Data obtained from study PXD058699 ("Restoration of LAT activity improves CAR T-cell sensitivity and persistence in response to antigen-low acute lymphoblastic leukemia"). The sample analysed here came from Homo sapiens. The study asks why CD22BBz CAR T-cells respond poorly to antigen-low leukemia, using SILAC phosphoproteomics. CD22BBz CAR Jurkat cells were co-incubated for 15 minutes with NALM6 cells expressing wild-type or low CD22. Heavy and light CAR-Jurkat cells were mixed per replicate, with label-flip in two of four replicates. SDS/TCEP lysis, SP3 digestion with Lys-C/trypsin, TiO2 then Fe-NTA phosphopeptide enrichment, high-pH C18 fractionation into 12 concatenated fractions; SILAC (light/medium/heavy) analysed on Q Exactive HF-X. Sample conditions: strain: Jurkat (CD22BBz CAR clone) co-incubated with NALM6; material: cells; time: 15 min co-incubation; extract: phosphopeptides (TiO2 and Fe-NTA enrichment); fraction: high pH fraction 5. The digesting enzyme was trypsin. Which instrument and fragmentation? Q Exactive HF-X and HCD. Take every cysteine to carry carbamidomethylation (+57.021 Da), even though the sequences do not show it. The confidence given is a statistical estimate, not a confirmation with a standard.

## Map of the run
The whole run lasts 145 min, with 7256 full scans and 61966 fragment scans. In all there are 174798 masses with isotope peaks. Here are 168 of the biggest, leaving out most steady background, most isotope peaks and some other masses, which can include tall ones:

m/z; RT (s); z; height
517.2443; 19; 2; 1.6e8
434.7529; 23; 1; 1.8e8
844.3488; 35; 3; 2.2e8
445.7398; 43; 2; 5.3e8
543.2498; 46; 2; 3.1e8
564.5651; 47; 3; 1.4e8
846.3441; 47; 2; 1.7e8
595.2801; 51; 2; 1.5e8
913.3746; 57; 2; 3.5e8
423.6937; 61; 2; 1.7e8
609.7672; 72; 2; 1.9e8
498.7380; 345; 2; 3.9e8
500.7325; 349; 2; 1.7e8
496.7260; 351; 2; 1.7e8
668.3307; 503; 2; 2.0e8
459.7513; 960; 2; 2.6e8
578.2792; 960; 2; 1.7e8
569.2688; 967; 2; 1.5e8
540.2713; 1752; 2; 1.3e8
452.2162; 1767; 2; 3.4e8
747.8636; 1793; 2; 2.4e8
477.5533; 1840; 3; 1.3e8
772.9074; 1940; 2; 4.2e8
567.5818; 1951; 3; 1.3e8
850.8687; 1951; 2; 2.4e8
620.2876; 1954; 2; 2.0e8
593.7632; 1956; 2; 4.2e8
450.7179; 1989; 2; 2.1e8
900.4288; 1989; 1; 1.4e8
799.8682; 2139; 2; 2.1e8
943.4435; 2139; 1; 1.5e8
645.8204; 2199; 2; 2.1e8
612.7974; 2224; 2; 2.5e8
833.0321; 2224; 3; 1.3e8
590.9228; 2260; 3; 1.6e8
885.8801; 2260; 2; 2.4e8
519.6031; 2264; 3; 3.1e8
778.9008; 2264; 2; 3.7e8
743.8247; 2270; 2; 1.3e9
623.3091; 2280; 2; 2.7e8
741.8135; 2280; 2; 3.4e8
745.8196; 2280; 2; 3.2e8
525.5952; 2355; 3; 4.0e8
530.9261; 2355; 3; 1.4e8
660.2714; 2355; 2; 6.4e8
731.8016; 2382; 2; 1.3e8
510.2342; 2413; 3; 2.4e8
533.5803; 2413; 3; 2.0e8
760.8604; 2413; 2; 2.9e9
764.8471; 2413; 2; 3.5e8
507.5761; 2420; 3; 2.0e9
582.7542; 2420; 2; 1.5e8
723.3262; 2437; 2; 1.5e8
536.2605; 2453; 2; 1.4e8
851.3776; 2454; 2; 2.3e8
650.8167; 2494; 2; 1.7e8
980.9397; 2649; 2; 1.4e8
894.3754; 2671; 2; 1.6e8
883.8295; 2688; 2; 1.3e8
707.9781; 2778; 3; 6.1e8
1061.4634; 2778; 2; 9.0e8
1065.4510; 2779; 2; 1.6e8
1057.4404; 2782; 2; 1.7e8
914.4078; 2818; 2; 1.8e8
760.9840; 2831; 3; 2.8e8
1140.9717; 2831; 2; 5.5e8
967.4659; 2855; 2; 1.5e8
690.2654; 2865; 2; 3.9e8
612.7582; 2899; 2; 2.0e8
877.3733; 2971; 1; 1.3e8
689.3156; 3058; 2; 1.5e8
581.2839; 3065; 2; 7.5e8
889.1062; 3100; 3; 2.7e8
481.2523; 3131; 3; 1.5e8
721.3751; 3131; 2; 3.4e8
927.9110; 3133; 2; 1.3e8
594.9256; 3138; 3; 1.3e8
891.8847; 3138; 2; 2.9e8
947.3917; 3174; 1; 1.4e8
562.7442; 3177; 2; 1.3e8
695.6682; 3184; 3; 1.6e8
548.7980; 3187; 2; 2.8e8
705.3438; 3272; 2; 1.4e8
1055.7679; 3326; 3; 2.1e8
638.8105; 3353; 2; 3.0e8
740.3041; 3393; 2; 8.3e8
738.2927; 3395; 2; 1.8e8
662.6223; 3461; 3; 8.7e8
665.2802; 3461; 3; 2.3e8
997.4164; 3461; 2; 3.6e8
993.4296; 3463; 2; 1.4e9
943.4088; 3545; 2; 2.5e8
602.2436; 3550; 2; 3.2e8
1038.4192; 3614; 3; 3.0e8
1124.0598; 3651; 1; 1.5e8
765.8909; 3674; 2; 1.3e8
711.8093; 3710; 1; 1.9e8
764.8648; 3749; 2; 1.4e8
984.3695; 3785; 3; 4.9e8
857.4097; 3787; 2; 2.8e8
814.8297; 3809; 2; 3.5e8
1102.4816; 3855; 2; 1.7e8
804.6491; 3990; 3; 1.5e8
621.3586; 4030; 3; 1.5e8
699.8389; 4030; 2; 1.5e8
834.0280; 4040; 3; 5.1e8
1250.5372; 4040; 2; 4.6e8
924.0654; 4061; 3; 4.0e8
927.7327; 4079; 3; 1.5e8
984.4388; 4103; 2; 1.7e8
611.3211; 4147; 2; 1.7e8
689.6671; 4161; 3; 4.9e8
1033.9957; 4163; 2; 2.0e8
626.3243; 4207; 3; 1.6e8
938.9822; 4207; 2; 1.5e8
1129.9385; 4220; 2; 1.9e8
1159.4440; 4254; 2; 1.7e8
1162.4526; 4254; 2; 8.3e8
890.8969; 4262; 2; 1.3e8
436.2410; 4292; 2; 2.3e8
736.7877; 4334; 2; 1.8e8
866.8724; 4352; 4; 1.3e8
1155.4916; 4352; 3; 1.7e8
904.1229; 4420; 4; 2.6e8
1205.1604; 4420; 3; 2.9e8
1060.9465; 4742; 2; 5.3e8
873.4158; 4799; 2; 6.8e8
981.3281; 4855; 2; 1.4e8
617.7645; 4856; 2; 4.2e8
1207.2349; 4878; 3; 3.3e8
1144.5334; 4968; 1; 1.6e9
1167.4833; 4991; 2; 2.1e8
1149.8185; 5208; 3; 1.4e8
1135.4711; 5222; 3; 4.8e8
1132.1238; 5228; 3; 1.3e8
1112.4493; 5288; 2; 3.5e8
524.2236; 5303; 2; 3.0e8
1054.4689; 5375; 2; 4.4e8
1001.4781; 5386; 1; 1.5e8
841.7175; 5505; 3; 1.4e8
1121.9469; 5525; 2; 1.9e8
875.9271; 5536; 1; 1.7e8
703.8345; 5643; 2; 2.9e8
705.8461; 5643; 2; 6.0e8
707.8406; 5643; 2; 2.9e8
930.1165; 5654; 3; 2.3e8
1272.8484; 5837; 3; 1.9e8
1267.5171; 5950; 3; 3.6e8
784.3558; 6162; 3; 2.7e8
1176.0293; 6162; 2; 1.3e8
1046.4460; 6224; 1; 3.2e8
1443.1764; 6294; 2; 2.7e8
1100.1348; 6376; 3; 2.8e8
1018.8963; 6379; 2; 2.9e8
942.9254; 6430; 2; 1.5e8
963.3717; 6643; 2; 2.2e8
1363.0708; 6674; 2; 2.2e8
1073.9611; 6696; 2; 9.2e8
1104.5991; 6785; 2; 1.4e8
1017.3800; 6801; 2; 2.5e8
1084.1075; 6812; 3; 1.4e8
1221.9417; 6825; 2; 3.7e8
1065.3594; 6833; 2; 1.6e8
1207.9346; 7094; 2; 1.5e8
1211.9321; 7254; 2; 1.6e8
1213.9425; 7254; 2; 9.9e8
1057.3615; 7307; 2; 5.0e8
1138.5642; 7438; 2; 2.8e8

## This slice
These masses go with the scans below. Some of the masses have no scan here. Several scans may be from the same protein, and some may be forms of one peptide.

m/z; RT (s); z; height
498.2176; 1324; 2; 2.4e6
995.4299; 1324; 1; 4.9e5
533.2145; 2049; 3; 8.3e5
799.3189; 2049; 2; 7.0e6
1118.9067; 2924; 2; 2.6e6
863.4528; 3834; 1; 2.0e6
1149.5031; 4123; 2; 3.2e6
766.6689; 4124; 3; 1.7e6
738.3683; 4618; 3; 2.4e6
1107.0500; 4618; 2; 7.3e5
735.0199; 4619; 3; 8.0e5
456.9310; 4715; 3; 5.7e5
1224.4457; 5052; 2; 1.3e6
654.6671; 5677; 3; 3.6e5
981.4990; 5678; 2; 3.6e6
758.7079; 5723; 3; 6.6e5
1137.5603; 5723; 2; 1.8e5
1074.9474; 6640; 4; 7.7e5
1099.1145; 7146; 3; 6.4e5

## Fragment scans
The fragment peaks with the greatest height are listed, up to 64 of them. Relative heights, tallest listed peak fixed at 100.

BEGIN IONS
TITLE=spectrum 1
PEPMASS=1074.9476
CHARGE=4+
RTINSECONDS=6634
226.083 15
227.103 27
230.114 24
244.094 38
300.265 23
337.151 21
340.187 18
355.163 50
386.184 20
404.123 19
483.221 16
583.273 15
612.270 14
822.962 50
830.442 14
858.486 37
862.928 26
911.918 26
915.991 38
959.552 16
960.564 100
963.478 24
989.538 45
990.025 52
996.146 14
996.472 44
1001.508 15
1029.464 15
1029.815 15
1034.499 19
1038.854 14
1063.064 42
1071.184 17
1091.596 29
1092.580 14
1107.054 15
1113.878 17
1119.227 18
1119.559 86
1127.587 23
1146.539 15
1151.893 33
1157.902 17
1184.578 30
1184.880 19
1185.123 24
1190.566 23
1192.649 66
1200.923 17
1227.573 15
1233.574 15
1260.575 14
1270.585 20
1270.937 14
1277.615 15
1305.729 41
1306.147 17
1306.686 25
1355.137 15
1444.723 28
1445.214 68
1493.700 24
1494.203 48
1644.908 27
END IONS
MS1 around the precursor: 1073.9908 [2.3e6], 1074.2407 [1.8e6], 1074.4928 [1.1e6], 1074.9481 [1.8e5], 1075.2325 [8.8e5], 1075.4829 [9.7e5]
Rank 1: DQCCS[Phospho]GK[Label:2H(4)]GDM[Oxidation]SDEDDENEFFDAPEIITMPENLGHK[Label:2H(4)]R[Label:13C(6)] [0.55] or DQCCSGK[Label:2H(4)]GDM[Oxidation]S[Phospho]DEDDENEFFDAPEIITMPENLGHK[Label:2H(4)]R[Label:13C(6)] [0.35]
The peaks do not settle the modification site.
From: Oxysterol-binding protein 1 (OSBP, P22059)
Assigned peaks under the best match:
  960.564 y8
  1192.649 y10
  822.962 y14++
  989.538 y17++
  1063.064 y18++
  1305.729 y11
  915.991 y16++
  244.094 b2
  858.486 y15++
  1091.596 y9
  1644.908 y14
  1127.587 y19++
  404.123 b3
  340.187 PEI internal
  226.083 b2-H2O
  1355.137 y23-H2O++

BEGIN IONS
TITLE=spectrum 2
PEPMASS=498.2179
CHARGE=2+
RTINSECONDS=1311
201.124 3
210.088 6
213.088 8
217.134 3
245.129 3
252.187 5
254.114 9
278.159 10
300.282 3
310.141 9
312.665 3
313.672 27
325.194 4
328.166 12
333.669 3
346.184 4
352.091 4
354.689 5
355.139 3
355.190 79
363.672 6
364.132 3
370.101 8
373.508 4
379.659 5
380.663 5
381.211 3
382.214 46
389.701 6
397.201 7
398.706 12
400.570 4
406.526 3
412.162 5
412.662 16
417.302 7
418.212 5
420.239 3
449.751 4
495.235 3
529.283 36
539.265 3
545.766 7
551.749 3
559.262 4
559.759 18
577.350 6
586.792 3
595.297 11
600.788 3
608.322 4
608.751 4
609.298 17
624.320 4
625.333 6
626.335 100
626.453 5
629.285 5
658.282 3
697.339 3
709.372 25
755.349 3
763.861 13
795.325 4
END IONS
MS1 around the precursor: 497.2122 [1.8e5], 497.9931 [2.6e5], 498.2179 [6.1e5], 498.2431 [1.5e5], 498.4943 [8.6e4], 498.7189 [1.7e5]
Rank 1: TST[Phospho]PFGSGR[Label:13C(6)] [0.95]
From: M-phase-specific PLK1-interacting protein (MPLKIP, Q8TAP9)
Assigned peaks:
  626.335 y6
  355.190 y7-H3PO4++
  382.214 y4
  529.283 y5
  313.672 y6++
  709.372 y7-H3PO4
  398.706 y8-H3PO4++
  370.101 b3
  325.194 y3
  352.091 b3-H2O
  608.322 y6-H2O
  245.129 PF internal
  217.134 PF-CO internal

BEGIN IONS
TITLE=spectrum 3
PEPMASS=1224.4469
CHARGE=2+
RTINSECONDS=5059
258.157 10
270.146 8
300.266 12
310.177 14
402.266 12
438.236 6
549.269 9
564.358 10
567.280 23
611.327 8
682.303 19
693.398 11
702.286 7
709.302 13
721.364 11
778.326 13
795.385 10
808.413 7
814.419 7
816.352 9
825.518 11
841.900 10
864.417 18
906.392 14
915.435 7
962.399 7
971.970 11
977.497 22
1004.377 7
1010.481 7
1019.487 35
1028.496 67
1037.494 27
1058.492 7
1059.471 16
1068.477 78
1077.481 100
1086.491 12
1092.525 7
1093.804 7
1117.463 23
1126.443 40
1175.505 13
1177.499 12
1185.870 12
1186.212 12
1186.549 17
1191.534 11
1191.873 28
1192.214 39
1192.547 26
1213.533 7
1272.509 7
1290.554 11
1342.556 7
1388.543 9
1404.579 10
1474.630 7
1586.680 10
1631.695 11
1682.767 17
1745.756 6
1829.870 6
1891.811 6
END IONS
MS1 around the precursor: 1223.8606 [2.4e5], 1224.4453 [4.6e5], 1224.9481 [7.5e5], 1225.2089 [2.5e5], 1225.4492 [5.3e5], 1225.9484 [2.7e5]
Rank 1: RTGS[Phospho]NIS[Phospho]GASS[Phospho]DIS[Phospho]LDEQYK [0.65] or RTGS[Phospho]NIS[Phospho]GAS[Phospho]SDIS[Phospho]LDEQYK [0.25] or RT[Phospho]GSNIS[Phospho]GASS[Phospho]DIS[Phospho]LDEQYK [0.05]
The peaks do not settle the modification site.
From: Oxysterol-binding protein 1 (OSBP, P22059)
Assigned peaks under the best match:
  567.280 y4
  977.497 y8-H3PO4
  682.303 y5
  864.417 y7-H3PO4
  310.177 y2
  906.392 b9-H3PO4
  778.326 b7-H3PO4
  709.302 b6
  258.157 b2
  795.385 y6
  549.269 y4-H2O
  1388.543 b13-H3PO4
  611.327 b6-H3PO4
  1092.525 y9-H3PO4
  1004.377 b9
  962.399 y7
  1474.630 y13-H3PO4
  438.236 y3

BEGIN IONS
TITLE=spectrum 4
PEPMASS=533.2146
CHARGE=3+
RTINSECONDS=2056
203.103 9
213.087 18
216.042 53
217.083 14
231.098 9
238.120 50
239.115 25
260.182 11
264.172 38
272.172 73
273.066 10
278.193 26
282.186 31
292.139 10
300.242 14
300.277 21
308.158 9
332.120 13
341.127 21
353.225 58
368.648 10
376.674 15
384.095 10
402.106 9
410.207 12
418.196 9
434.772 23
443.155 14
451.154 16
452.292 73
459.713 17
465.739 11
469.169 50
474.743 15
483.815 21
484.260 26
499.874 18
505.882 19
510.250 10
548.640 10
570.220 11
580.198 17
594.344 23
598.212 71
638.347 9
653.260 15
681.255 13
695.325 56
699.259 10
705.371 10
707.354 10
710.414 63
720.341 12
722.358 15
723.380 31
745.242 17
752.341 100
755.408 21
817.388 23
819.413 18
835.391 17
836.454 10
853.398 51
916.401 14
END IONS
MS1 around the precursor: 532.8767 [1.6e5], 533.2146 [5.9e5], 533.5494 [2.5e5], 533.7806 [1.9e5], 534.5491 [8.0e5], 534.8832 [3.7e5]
Rank 1: HTDDEM[Oxidation]TGY[Phospho]VATR[Label:13C(6)] [0.99]
From: Mitogen-activated protein kinase 14 (MAPK14, Q16539)
Assigned peaks:
  752.341 y6
  452.292 y4
  598.212 b5
  353.225 y3
  695.325 y5
  216.042 Imm-Y(ph)
  853.398 y7
  469.169 b4
  264.172 y2-H2O
  282.186 y2
  239.115 b2
  835.391 y7-H2O
  745.242 b6
  580.198 b5-H2O
  451.154 b4-H2O
  376.674 y6++
  217.083 TD internal
  443.155 b8-H2O++
  570.220 a5
  384.095 TGY[Phospho]-H2O internal
  418.196 y7-H2O++
  402.106 TGY[Phospho] internal

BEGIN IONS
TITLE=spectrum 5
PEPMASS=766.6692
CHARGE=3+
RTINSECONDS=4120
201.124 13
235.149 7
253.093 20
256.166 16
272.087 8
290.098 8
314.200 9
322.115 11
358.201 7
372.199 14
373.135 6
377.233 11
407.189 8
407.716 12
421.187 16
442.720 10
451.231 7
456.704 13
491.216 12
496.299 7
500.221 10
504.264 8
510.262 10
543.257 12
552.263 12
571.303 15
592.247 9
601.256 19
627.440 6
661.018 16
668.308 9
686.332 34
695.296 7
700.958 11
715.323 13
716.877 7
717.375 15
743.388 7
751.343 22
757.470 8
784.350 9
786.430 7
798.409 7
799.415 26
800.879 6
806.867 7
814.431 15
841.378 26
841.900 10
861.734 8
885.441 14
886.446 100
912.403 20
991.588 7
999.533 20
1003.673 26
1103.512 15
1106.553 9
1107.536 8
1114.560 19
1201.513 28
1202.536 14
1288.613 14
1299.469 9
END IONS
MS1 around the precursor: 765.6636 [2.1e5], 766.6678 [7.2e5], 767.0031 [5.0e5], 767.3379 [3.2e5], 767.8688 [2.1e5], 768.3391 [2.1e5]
Rank 1: R[Label:13C(6)]TGS[Phospho]NIS[Phospho]GASSDISLDEQYK[Label:2H(4)] [0.75] or R[Label:13C(6)]T[Phospho]GSNIS[Phospho]GASSDISLDEQYK[Label:2H(4)] [0.25]
The peaks do not settle the modification site.
From: Oxysterol-binding protein 1 (OSBP, P22059)
Assigned peaks under the best match:
  886.446 y7
  686.332 y5
  799.415 y6
  841.378 b8-H3PO4
  999.533 y8
  912.403 b9-H3PO4
  601.256 b12-H3PO4++
  1114.560 y9
  421.187 b8-H3PO4++
  571.303 y4
  1288.613 y11
  715.323 b6
  456.704 b9-H3PO4++
  201.124 IS internal
  500.221 b10-H3PO4++
  1299.469 b12
  784.350 b7-H3PO4
  314.200 y2
  290.098 SSD internal
  504.264 b5-H3PO4
  272.087 SSD-H2O internal
  373.135 DEQ internal

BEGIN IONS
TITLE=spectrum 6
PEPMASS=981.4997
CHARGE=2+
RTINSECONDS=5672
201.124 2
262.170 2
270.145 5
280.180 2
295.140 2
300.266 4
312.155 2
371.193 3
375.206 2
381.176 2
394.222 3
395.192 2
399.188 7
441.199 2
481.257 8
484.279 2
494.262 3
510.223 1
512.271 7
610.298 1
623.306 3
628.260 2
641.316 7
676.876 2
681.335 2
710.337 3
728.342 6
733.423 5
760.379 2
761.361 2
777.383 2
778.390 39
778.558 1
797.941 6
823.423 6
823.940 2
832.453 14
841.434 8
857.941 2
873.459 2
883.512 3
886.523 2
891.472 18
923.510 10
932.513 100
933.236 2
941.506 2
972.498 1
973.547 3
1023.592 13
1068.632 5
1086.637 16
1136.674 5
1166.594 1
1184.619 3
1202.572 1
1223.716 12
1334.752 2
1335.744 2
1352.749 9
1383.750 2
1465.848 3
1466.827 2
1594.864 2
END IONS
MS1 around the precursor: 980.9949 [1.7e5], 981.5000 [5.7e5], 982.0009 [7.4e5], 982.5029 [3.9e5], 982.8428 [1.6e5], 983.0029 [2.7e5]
Rank 1: SLS[Phospho]ELESLK[Label:2H(4)]LPAESNEK[Label:2H(4)] [0.99]
From: Oxysterol-binding protein 1 (OSBP, P22059)
Assigned peaks:
  932.513 precursor-H3PO4++
  778.390 y7
  891.472 y8
  1086.637 b10-H3PO4
  832.453 y15-H3PO4++
  1023.592 y9
  1223.716 y11
  1352.749 y12
  481.257 y4
  841.434 b8-H3PO4
  641.316 b6-H3PO4
  512.271 b5-H3PO4
  399.188 b4-H3PO4
  728.342 b7-H3PO4
  797.941 y14++
  270.145 b3-H3PO4
  1136.674 y10
  733.423 y13++
  973.547 b9-H3PO4
  1184.619 b10
  1465.848 y13
  394.222 y3
  1594.864 y14
  201.124 b2
  681.335 y6
  760.379 y7-H2O
  1383.750 b13-H3PO4
  761.361 y7-NH3
  280.180 y2
  628.260 PAESNE internal
  262.170 y2-H2O
  1334.752 y12-H2O
  873.459 y8-H2O
  676.876 y12++
  972.498 precursor-H2O++
  610.298 y5
  1166.594 b10-H2O

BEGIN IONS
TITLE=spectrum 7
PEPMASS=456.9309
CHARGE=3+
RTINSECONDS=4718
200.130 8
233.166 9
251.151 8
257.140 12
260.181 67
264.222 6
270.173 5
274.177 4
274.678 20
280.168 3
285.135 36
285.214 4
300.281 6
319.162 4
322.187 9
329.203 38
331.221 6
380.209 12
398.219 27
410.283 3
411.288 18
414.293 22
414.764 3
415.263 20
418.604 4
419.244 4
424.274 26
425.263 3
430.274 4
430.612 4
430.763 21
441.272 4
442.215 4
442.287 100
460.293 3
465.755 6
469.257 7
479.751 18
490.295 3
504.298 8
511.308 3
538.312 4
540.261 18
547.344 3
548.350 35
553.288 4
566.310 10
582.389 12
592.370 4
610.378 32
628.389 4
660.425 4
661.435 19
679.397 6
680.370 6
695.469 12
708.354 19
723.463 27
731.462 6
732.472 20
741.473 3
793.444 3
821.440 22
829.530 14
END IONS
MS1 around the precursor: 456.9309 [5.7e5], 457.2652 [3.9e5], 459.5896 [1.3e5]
Rank 1: R[Label:13C(6)]PS[Phospho]LPALHFIK[Label:2H(4)] [0.99]
From: Isoform IB of Tyrosine-protein kinase ABL1 (ABL1, P00519-2)
Assigned peaks:
  442.287 b4-H3PO4
  260.181 b2
  329.203 b3-H3PO4
  285.135 HF internal
  548.350 y4
  610.378 b6-H3PO4
  398.219 LHF internal
  723.463 b7-H3PO4
  424.274 precursor-H3PO4+++
  821.440 b7
  430.763 b8-H3PO4++
  415.263 y7++
  274.678 y4++
  732.472 y6
  661.435 y5
  708.354 b6
  411.288 y3
  479.751 b8++
  540.261 b4
  829.530 y7
  257.140 HF-CO internal
  566.310 PALHF internal
  322.187 ALH internal
  504.298 b9-H3PO4++
  251.151 LH internal
  469.257 ALHF internal
  264.222 y2
  331.221 y5++
  679.397 PALHFI internal
  270.173 b5-H3PO4++
  419.244 PALH internal
  319.162 b5++
  553.288 b9++
  793.444 a7

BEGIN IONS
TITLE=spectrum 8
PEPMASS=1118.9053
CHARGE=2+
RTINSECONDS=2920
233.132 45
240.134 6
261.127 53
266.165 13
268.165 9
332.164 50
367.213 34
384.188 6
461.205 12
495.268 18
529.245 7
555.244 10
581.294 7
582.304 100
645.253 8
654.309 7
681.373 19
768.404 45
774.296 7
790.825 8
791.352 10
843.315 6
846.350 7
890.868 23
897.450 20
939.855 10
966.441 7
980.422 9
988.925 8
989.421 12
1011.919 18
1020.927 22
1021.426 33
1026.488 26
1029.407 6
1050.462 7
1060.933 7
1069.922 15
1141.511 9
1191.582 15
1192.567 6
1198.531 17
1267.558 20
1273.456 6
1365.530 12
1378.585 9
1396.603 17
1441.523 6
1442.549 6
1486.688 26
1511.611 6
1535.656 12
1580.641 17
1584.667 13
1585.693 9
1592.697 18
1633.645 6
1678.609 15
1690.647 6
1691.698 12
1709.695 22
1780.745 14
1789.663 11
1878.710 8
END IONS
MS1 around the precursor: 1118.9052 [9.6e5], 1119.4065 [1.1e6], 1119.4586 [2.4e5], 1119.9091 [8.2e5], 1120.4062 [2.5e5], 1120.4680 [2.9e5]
Rank 1: M[Oxidation]LAES[Phospho]DES[Phospho]GDEESVSQTDK[Label:2H(4)] [0.99]
From: Oxysterol-binding protein 1 (OSBP, P22059)
Assigned peaks:
  582.304 y5
  261.127 b2
  332.164 b3
  233.132 a2
  768.404 y7
  367.213 y3
  1026.488 y9
  897.450 y8
  1267.558 y12-H3PO4
  681.373 y6
  495.268 y4
  1198.531 y11
  1396.603 y13-H3PO4
  1069.922 precursor-H3PO4++
  1678.609 y15-H3PO4
  266.165 y2
  461.205 b4
  1365.530 y12
  939.855 y17-H3PO4++
  1141.511 y10
  268.165 b3-CH4SO
  1878.710 y17-H3PO4
  645.253 b6-H3PO4
  774.296 b7-H3PO4
  1511.611 y14-H3PO4

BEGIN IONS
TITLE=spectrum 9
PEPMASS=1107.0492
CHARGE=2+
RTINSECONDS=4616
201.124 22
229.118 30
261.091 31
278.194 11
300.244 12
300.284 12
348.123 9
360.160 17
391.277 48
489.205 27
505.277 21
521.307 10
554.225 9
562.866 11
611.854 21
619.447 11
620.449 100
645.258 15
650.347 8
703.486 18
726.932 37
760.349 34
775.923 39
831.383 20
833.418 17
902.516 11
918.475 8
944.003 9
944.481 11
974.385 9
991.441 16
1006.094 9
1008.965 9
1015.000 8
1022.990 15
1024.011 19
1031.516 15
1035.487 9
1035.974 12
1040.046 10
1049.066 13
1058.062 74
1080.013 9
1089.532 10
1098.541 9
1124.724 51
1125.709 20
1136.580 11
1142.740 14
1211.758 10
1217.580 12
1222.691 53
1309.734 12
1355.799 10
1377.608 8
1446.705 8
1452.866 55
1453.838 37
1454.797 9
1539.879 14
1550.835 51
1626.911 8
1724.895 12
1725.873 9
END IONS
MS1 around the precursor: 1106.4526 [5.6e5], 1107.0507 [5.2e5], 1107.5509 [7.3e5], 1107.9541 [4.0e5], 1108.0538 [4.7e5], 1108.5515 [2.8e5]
Rank 1: DIMESSPGSSPPNLT[Phospho]PK[Label:2H(4)]PLR[Label:13C(6)] [0.99]
From: Isoform IB of Tyrosine-protein kinase ABL1 (ABL1, P00519-2) (or a close relative)
Assigned peaks:
  620.449 y5
  1058.062 precursor-H3PO4++
  1452.866 y14-H3PO4
  1222.691 y10
  1124.724 y10-H3PO4
  1550.835 y14
  391.277 y3
  775.923 y14++
  726.932 y14-H3PO4++
  261.091 ME internal
  229.118 b2
  489.205 b4
  201.124 a2
  611.854 y10++
  703.486 y6-H3PO4
  360.160 b3
  645.258 b6-H2O
  1539.879 y15-H3PO4
  1309.734 y11
  1724.895 y16
  562.866 y10-H3PO4++
  1211.758 y11-H3PO4
  1355.799 y13-H3PO4
  348.123 MES internal
  944.003 y18-H3PO4++
  1098.541 precursor-NH3++
  918.475 y17-H2O++
  1626.911 y16-H3PO4

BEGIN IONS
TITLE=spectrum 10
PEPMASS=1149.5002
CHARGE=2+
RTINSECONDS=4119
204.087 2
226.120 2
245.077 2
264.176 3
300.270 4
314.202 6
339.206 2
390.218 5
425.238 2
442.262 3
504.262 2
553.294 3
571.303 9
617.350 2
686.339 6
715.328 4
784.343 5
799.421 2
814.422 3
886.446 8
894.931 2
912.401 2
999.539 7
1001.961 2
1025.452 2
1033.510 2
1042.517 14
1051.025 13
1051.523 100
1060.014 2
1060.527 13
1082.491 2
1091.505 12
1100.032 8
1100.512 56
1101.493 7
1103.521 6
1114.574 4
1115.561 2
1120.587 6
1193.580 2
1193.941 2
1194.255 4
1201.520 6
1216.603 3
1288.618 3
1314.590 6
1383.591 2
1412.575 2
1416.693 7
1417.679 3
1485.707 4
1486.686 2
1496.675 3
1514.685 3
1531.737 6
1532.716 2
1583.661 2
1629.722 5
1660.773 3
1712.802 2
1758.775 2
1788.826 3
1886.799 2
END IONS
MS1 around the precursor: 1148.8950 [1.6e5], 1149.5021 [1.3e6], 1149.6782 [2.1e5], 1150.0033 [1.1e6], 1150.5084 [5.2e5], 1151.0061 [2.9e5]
Rank 1: R[Label:13C(6)]TGS[Phospho]NIS[Phospho]GASSDISLDEQYK[Label:2H(4)] [0.95]
From: Oxysterol-binding protein 1 (OSBP, P22059)
Assigned peaks:
  1100.512 precursor-H3PO4++
  571.303 y4
  886.446 y7
  1416.693 y13
  999.539 y8
  314.202 y2
  686.339 y5
  1314.590 b13-H3PO4
  1201.520 b12-H3PO4
  1629.722 b16-H3PO4
  784.343 b7-H3PO4
  390.218 b4-H3PO4
  1114.574 y9
  715.328 b6
  1485.707 y14-H3PO4
  442.262 y3
  1288.618 y11
  553.294 y4-H2O
  1514.685 b15-H3PO4
  264.176 b2
  1712.802 y16-H3PO4
  617.350 b6-H3PO4
  912.401 b9-H3PO4
  799.421 y6
  1886.799 b18-H3PO4
  425.238 y3-NH3
  1583.661 y14
  1412.575 b13
  1758.775 b17-H3PO4
  504.262 b5-H3PO4
  245.077 DE internal
  1025.452 b19-H3PO4++

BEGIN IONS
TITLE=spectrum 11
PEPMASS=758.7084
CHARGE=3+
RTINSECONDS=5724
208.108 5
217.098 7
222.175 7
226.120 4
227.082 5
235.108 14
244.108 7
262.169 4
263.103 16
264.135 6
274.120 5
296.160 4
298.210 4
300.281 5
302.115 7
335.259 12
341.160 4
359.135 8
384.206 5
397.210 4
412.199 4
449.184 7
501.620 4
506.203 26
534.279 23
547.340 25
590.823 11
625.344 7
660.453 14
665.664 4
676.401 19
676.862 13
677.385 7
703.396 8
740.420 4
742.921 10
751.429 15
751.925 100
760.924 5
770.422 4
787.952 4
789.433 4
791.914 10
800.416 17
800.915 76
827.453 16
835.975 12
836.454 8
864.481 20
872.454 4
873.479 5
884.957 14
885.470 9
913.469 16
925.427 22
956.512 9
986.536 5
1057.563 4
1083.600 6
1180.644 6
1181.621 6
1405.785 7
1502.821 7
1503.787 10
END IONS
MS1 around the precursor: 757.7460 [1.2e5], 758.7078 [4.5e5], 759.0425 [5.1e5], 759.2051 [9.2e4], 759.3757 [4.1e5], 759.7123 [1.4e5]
Rank 1: FDWGPAPPTTFK[Label:2H(4)]PNS[Phospho]PDLAK[Label:2H(4)] [0.99]
From: Protocadherin-9 (PCDH9, Q9HC56)
Assigned peaks:
  751.925 y14-H3PO4++
  800.915 y14++
  506.203 b4
  547.340 y5
  925.427 y8
  864.481 y17-H3PO4++
  676.401 PPTTFK[Label:2H(4)] internal
  827.453 y8-H3PO4
  913.469 y17++
  263.103 b2
  884.957 y16++
  235.108 a2
  835.975 y16-H3PO4++
  335.259 y3
  1503.787 y13
  791.914 y14-H2O++
  703.396 y13-H3PO4++
  359.135 DWG internal
  302.115 DW internal
  244.108 WG internal
  1405.785 y13-H3PO4
  1502.821 y14-H3PO4
  222.175 y2
  449.184 b3
  274.120 DW-CO internal
  226.120 GPA internal
  296.160 PPT internal
  341.160 WGP internal
  1057.563 y9
  412.199 WGPA internal
  397.210 PPTT internal

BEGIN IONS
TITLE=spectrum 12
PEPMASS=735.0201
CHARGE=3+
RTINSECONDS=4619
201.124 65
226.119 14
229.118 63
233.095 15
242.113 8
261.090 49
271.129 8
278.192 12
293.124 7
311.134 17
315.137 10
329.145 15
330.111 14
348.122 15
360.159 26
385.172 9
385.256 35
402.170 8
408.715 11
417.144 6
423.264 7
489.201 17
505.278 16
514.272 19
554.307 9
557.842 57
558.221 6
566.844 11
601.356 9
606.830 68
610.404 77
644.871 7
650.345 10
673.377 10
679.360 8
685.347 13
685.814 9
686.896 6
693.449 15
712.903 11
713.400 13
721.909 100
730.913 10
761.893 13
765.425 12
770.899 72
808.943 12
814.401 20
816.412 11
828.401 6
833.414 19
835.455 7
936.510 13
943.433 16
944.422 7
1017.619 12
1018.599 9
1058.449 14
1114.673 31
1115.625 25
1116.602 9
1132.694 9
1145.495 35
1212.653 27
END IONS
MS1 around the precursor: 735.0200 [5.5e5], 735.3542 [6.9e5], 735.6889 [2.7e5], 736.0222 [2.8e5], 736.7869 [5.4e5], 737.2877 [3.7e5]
Relative to scan 9, this peptide measures about 10.05 Da lighter. The peaks in common include scan 9's b2, b3 and b4. Moved by the same mass, divided by the ion's charge: that scan's y5 to 610.404, y10 to 1212.653, y10++ to 606.830, y14++ to 770.899.
Rank 1: DIMESSPGSSPPNLT[Phospho]PKPLR [0.99]
From: Isoform IB of Tyrosine-protein kinase ABL1 (ABL1, P00519-2) (or a close relative)
Assigned peaks:
  721.909 y14-H3PO4++
  610.404 y5
  770.899 y14++
  606.830 y10++
  201.124 a2
  229.118 b2
  557.842 y10-H3PO4++
  261.090 ME internal
  385.256 y3
  1114.673 y10-H3PO4
  1212.653 y10
  360.159 b3
  489.201 b4
  329.145 SSPG internal
  348.122 MES internal
  233.095 ME-CO internal
  330.111 MES-H2O internal
  685.347 y12-NH3++
  761.893 y14-H2O++
  765.425 y15-H3PO4++
  808.943 y16-H3PO4++
  1017.619 y9-H3PO4
  673.377 y13-H3PO4++
  650.345 y11++
  601.356 y11-H3PO4++
  242.113 SPG internal
  644.871 y12-H3PO4++
  558.221 b5-H2O

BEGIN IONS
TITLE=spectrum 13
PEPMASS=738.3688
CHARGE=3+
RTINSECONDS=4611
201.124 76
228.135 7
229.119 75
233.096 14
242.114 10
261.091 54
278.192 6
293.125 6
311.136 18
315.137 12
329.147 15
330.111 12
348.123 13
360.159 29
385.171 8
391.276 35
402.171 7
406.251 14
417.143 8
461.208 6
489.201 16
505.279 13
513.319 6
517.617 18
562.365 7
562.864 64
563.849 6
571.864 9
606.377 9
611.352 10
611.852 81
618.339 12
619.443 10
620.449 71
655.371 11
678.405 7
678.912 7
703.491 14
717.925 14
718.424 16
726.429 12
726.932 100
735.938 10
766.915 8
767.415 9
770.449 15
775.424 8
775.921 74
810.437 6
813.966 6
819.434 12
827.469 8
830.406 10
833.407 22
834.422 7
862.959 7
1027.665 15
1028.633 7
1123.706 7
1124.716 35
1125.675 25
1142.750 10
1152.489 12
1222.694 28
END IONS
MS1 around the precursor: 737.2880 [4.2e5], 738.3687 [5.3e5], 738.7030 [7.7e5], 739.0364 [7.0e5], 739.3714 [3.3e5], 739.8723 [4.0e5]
The same neutral mass as scan 9, at another charge and at about the same time. The peaks in common include that scan's b2, b3, b4, y3, y5, y10, y10++ and y14++.
Rank 1: DIMESSPGSSPPNLT[Phospho]PK[Label:2H(4)]PLR[Label:13C(6)] [0.99]
From: Isoform IB of Tyrosine-protein kinase ABL1 (ABL1, P00519-2) (or a close relative)
Assigned peaks:
  726.932 y14-H3PO4++
  611.852 y10++
  201.124 a2
  229.119 b2
  775.921 y14++
  620.449 y5
  562.864 y10-H3PO4++
  261.091 ME internal
  1124.716 y10-H3PO4
  391.276 y3
  360.159 b3
  1222.694 y10
  489.201 b4
  329.147 SSPG internal
  770.449 y15-H3PO4++
  1027.665 y9-H3PO4
  703.491 y6-H3PO4
  233.096 ME-CO internal
  348.123 MES internal
  330.111 MES-H2O internal
  819.434 y15++
  655.371 y11++
  242.114 SPG internal
  767.415 y14-NH3++
  606.377 y11-H3PO4++
  766.915 y14-H2O++
  678.912 y13-H3PO4++ 13C
  228.135 NL internal
  862.959 y16++
  678.405 y13-H3PO4++
  810.437 y15-H2O++
  461.208 a4
  813.966 y16-H3PO4++

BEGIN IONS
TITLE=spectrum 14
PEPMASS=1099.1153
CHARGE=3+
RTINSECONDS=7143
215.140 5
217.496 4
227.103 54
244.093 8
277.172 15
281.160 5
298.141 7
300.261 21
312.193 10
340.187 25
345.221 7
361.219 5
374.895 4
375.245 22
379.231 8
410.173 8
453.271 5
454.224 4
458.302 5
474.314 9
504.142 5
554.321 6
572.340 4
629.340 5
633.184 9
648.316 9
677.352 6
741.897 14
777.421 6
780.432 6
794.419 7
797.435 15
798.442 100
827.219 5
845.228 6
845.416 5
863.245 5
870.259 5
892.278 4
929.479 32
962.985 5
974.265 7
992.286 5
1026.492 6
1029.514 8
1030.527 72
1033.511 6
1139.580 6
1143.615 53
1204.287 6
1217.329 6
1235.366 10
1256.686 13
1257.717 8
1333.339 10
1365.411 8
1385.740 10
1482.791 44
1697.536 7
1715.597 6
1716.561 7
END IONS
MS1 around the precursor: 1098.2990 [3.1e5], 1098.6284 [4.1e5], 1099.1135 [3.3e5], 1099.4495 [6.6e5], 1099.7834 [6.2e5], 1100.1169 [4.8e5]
Rank 1: GDM[Oxidation]S[Phospho]DEDDENEFFDAPEIITMPENLGHK[Label:2H(4)] [0.99]
From: Oxysterol-binding protein 1 (OSBP, P22059)
Assigned peaks:
  798.442 y7
  1030.527 y9
  227.103 PE internal
  1143.615 y10
  1482.791 y13
  929.479 y8
  340.187 PEI internal
  741.897 y13++
  1256.686 y11
  1385.740 y12
  1333.339 b11
  1235.366 b11-H3PO4
  633.184 b6-H3PO4
  244.093 EN internal
  410.173 FFD internal
  298.141 APE internal
  345.221 y3
  777.421 y14++
  780.432 y7-H2O
  1204.287 b10
  554.321 PEIIT internal
  453.271 PEII internal
  992.286 b9-H3PO4
  215.140 IT internal
  863.245 b8-H3PO4
  504.142 b5-H3PO4
  458.302 y4
  572.340 y5

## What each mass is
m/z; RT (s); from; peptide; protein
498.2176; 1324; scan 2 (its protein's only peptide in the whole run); TST[Phospho]PFGSGR[Label:13C(6)]; MPLKIP (rests on one peptide)
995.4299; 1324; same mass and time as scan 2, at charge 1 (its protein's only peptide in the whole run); TST[Phospho]PFGSGR[Label:13C(6)]; MPLKIP (rests on one peptide)
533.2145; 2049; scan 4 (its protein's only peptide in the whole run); HTDDEM[Oxidation]TGY[Phospho]VATR[Label:13C(6)]; MAPK14 (rests on one peptide)
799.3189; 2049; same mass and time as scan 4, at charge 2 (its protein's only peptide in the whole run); HTDDEM[Oxidation]TGY[Phospho]VATR[Label:13C(6)]; MAPK14 (rests on one peptide)
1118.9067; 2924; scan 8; M[Oxidation]LAES[Phospho]DES[Phospho]GDEESVSQTDK[Label:2H(4)]; OSBP
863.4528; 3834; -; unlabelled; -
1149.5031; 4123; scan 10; R[Label:13C(6)]TGS[Phospho]NIS[Phospho]GASSDISLDEQYK[Label:2H(4)]; OSBP
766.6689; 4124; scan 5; R[Label:13C(6)]TGS[Phospho]NIS[Phospho]GASSDISLDEQYK[Label:2H(4)] (site uncertain); OSBP
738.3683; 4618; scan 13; DIMESSPGSSPPNLT[Phospho]PK[Label:2H(4)]PLR[Label:13C(6)]; ABL1 (or a close relative)
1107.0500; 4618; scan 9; DIMESSPGSSPPNLT[Phospho]PK[Label:2H(4)]PLR[Label:13C(6)]; ABL1 (or a close relative)
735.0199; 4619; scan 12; DIMESSPGSSPPNLT[Phospho]PKPLR; ABL1 (or a close relative)
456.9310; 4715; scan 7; R[Label:13C(6)]PS[Phospho]LPALHFIK[Label:2H(4)]; ABL1
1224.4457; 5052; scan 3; RTGS[Phospho]NIS[Phospho]GASS[Phospho]DIS[Phospho]LDEQYK (site uncertain); OSBP
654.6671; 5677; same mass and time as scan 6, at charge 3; SLS[Phospho]ELESLK[Label:2H(4)]LPAESNEK[Label:2H(4)]; OSBP
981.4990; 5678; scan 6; SLS[Phospho]ELESLK[Label:2H(4)]LPAESNEK[Label:2H(4)]; OSBP
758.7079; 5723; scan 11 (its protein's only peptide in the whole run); FDWGPAPPTTFK[Label:2H(4)]PNS[Phospho]PDLAK[Label:2H(4)]; PCDH9 (rests on one peptide)
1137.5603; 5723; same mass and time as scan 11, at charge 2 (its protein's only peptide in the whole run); FDWGPAPPTTFK[Label:2H(4)]PNS[Phospho]PDLAK[Label:2H(4)]; PCDH9 (rests on one peptide)
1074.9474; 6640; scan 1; DQCCS[Phospho]GK[Label:2H(4)]GDM[Oxidation]SDEDDENEFFDAPEIITMPENLGHK[Label:2H(4)]R[Label:13C(6)] (site uncertain); OSBP
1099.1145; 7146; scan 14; GDM[Oxidation]S[Phospho]DEDDENEFFDAPEIITMPENLGHK[Label:2H(4)]; OSBP

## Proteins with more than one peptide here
- Scans 1, 3, 5, 6, 8, 10 and 14: 5 peptides of Oxysterol-binding protein 1 (OSBP, P22059). These scans cover residues 186-204, 238-254 and 341-395 of its 807 residues.
- Scans 7, 9, 12 and 13: 2 peptides of Isoform IB of Tyrosine-protein kinase ABL1 (ABL1, P00519-2). These scans cover residues 14-24 and 819-838 of its 1149 residues. 1 of the peptides could also come from a close relative.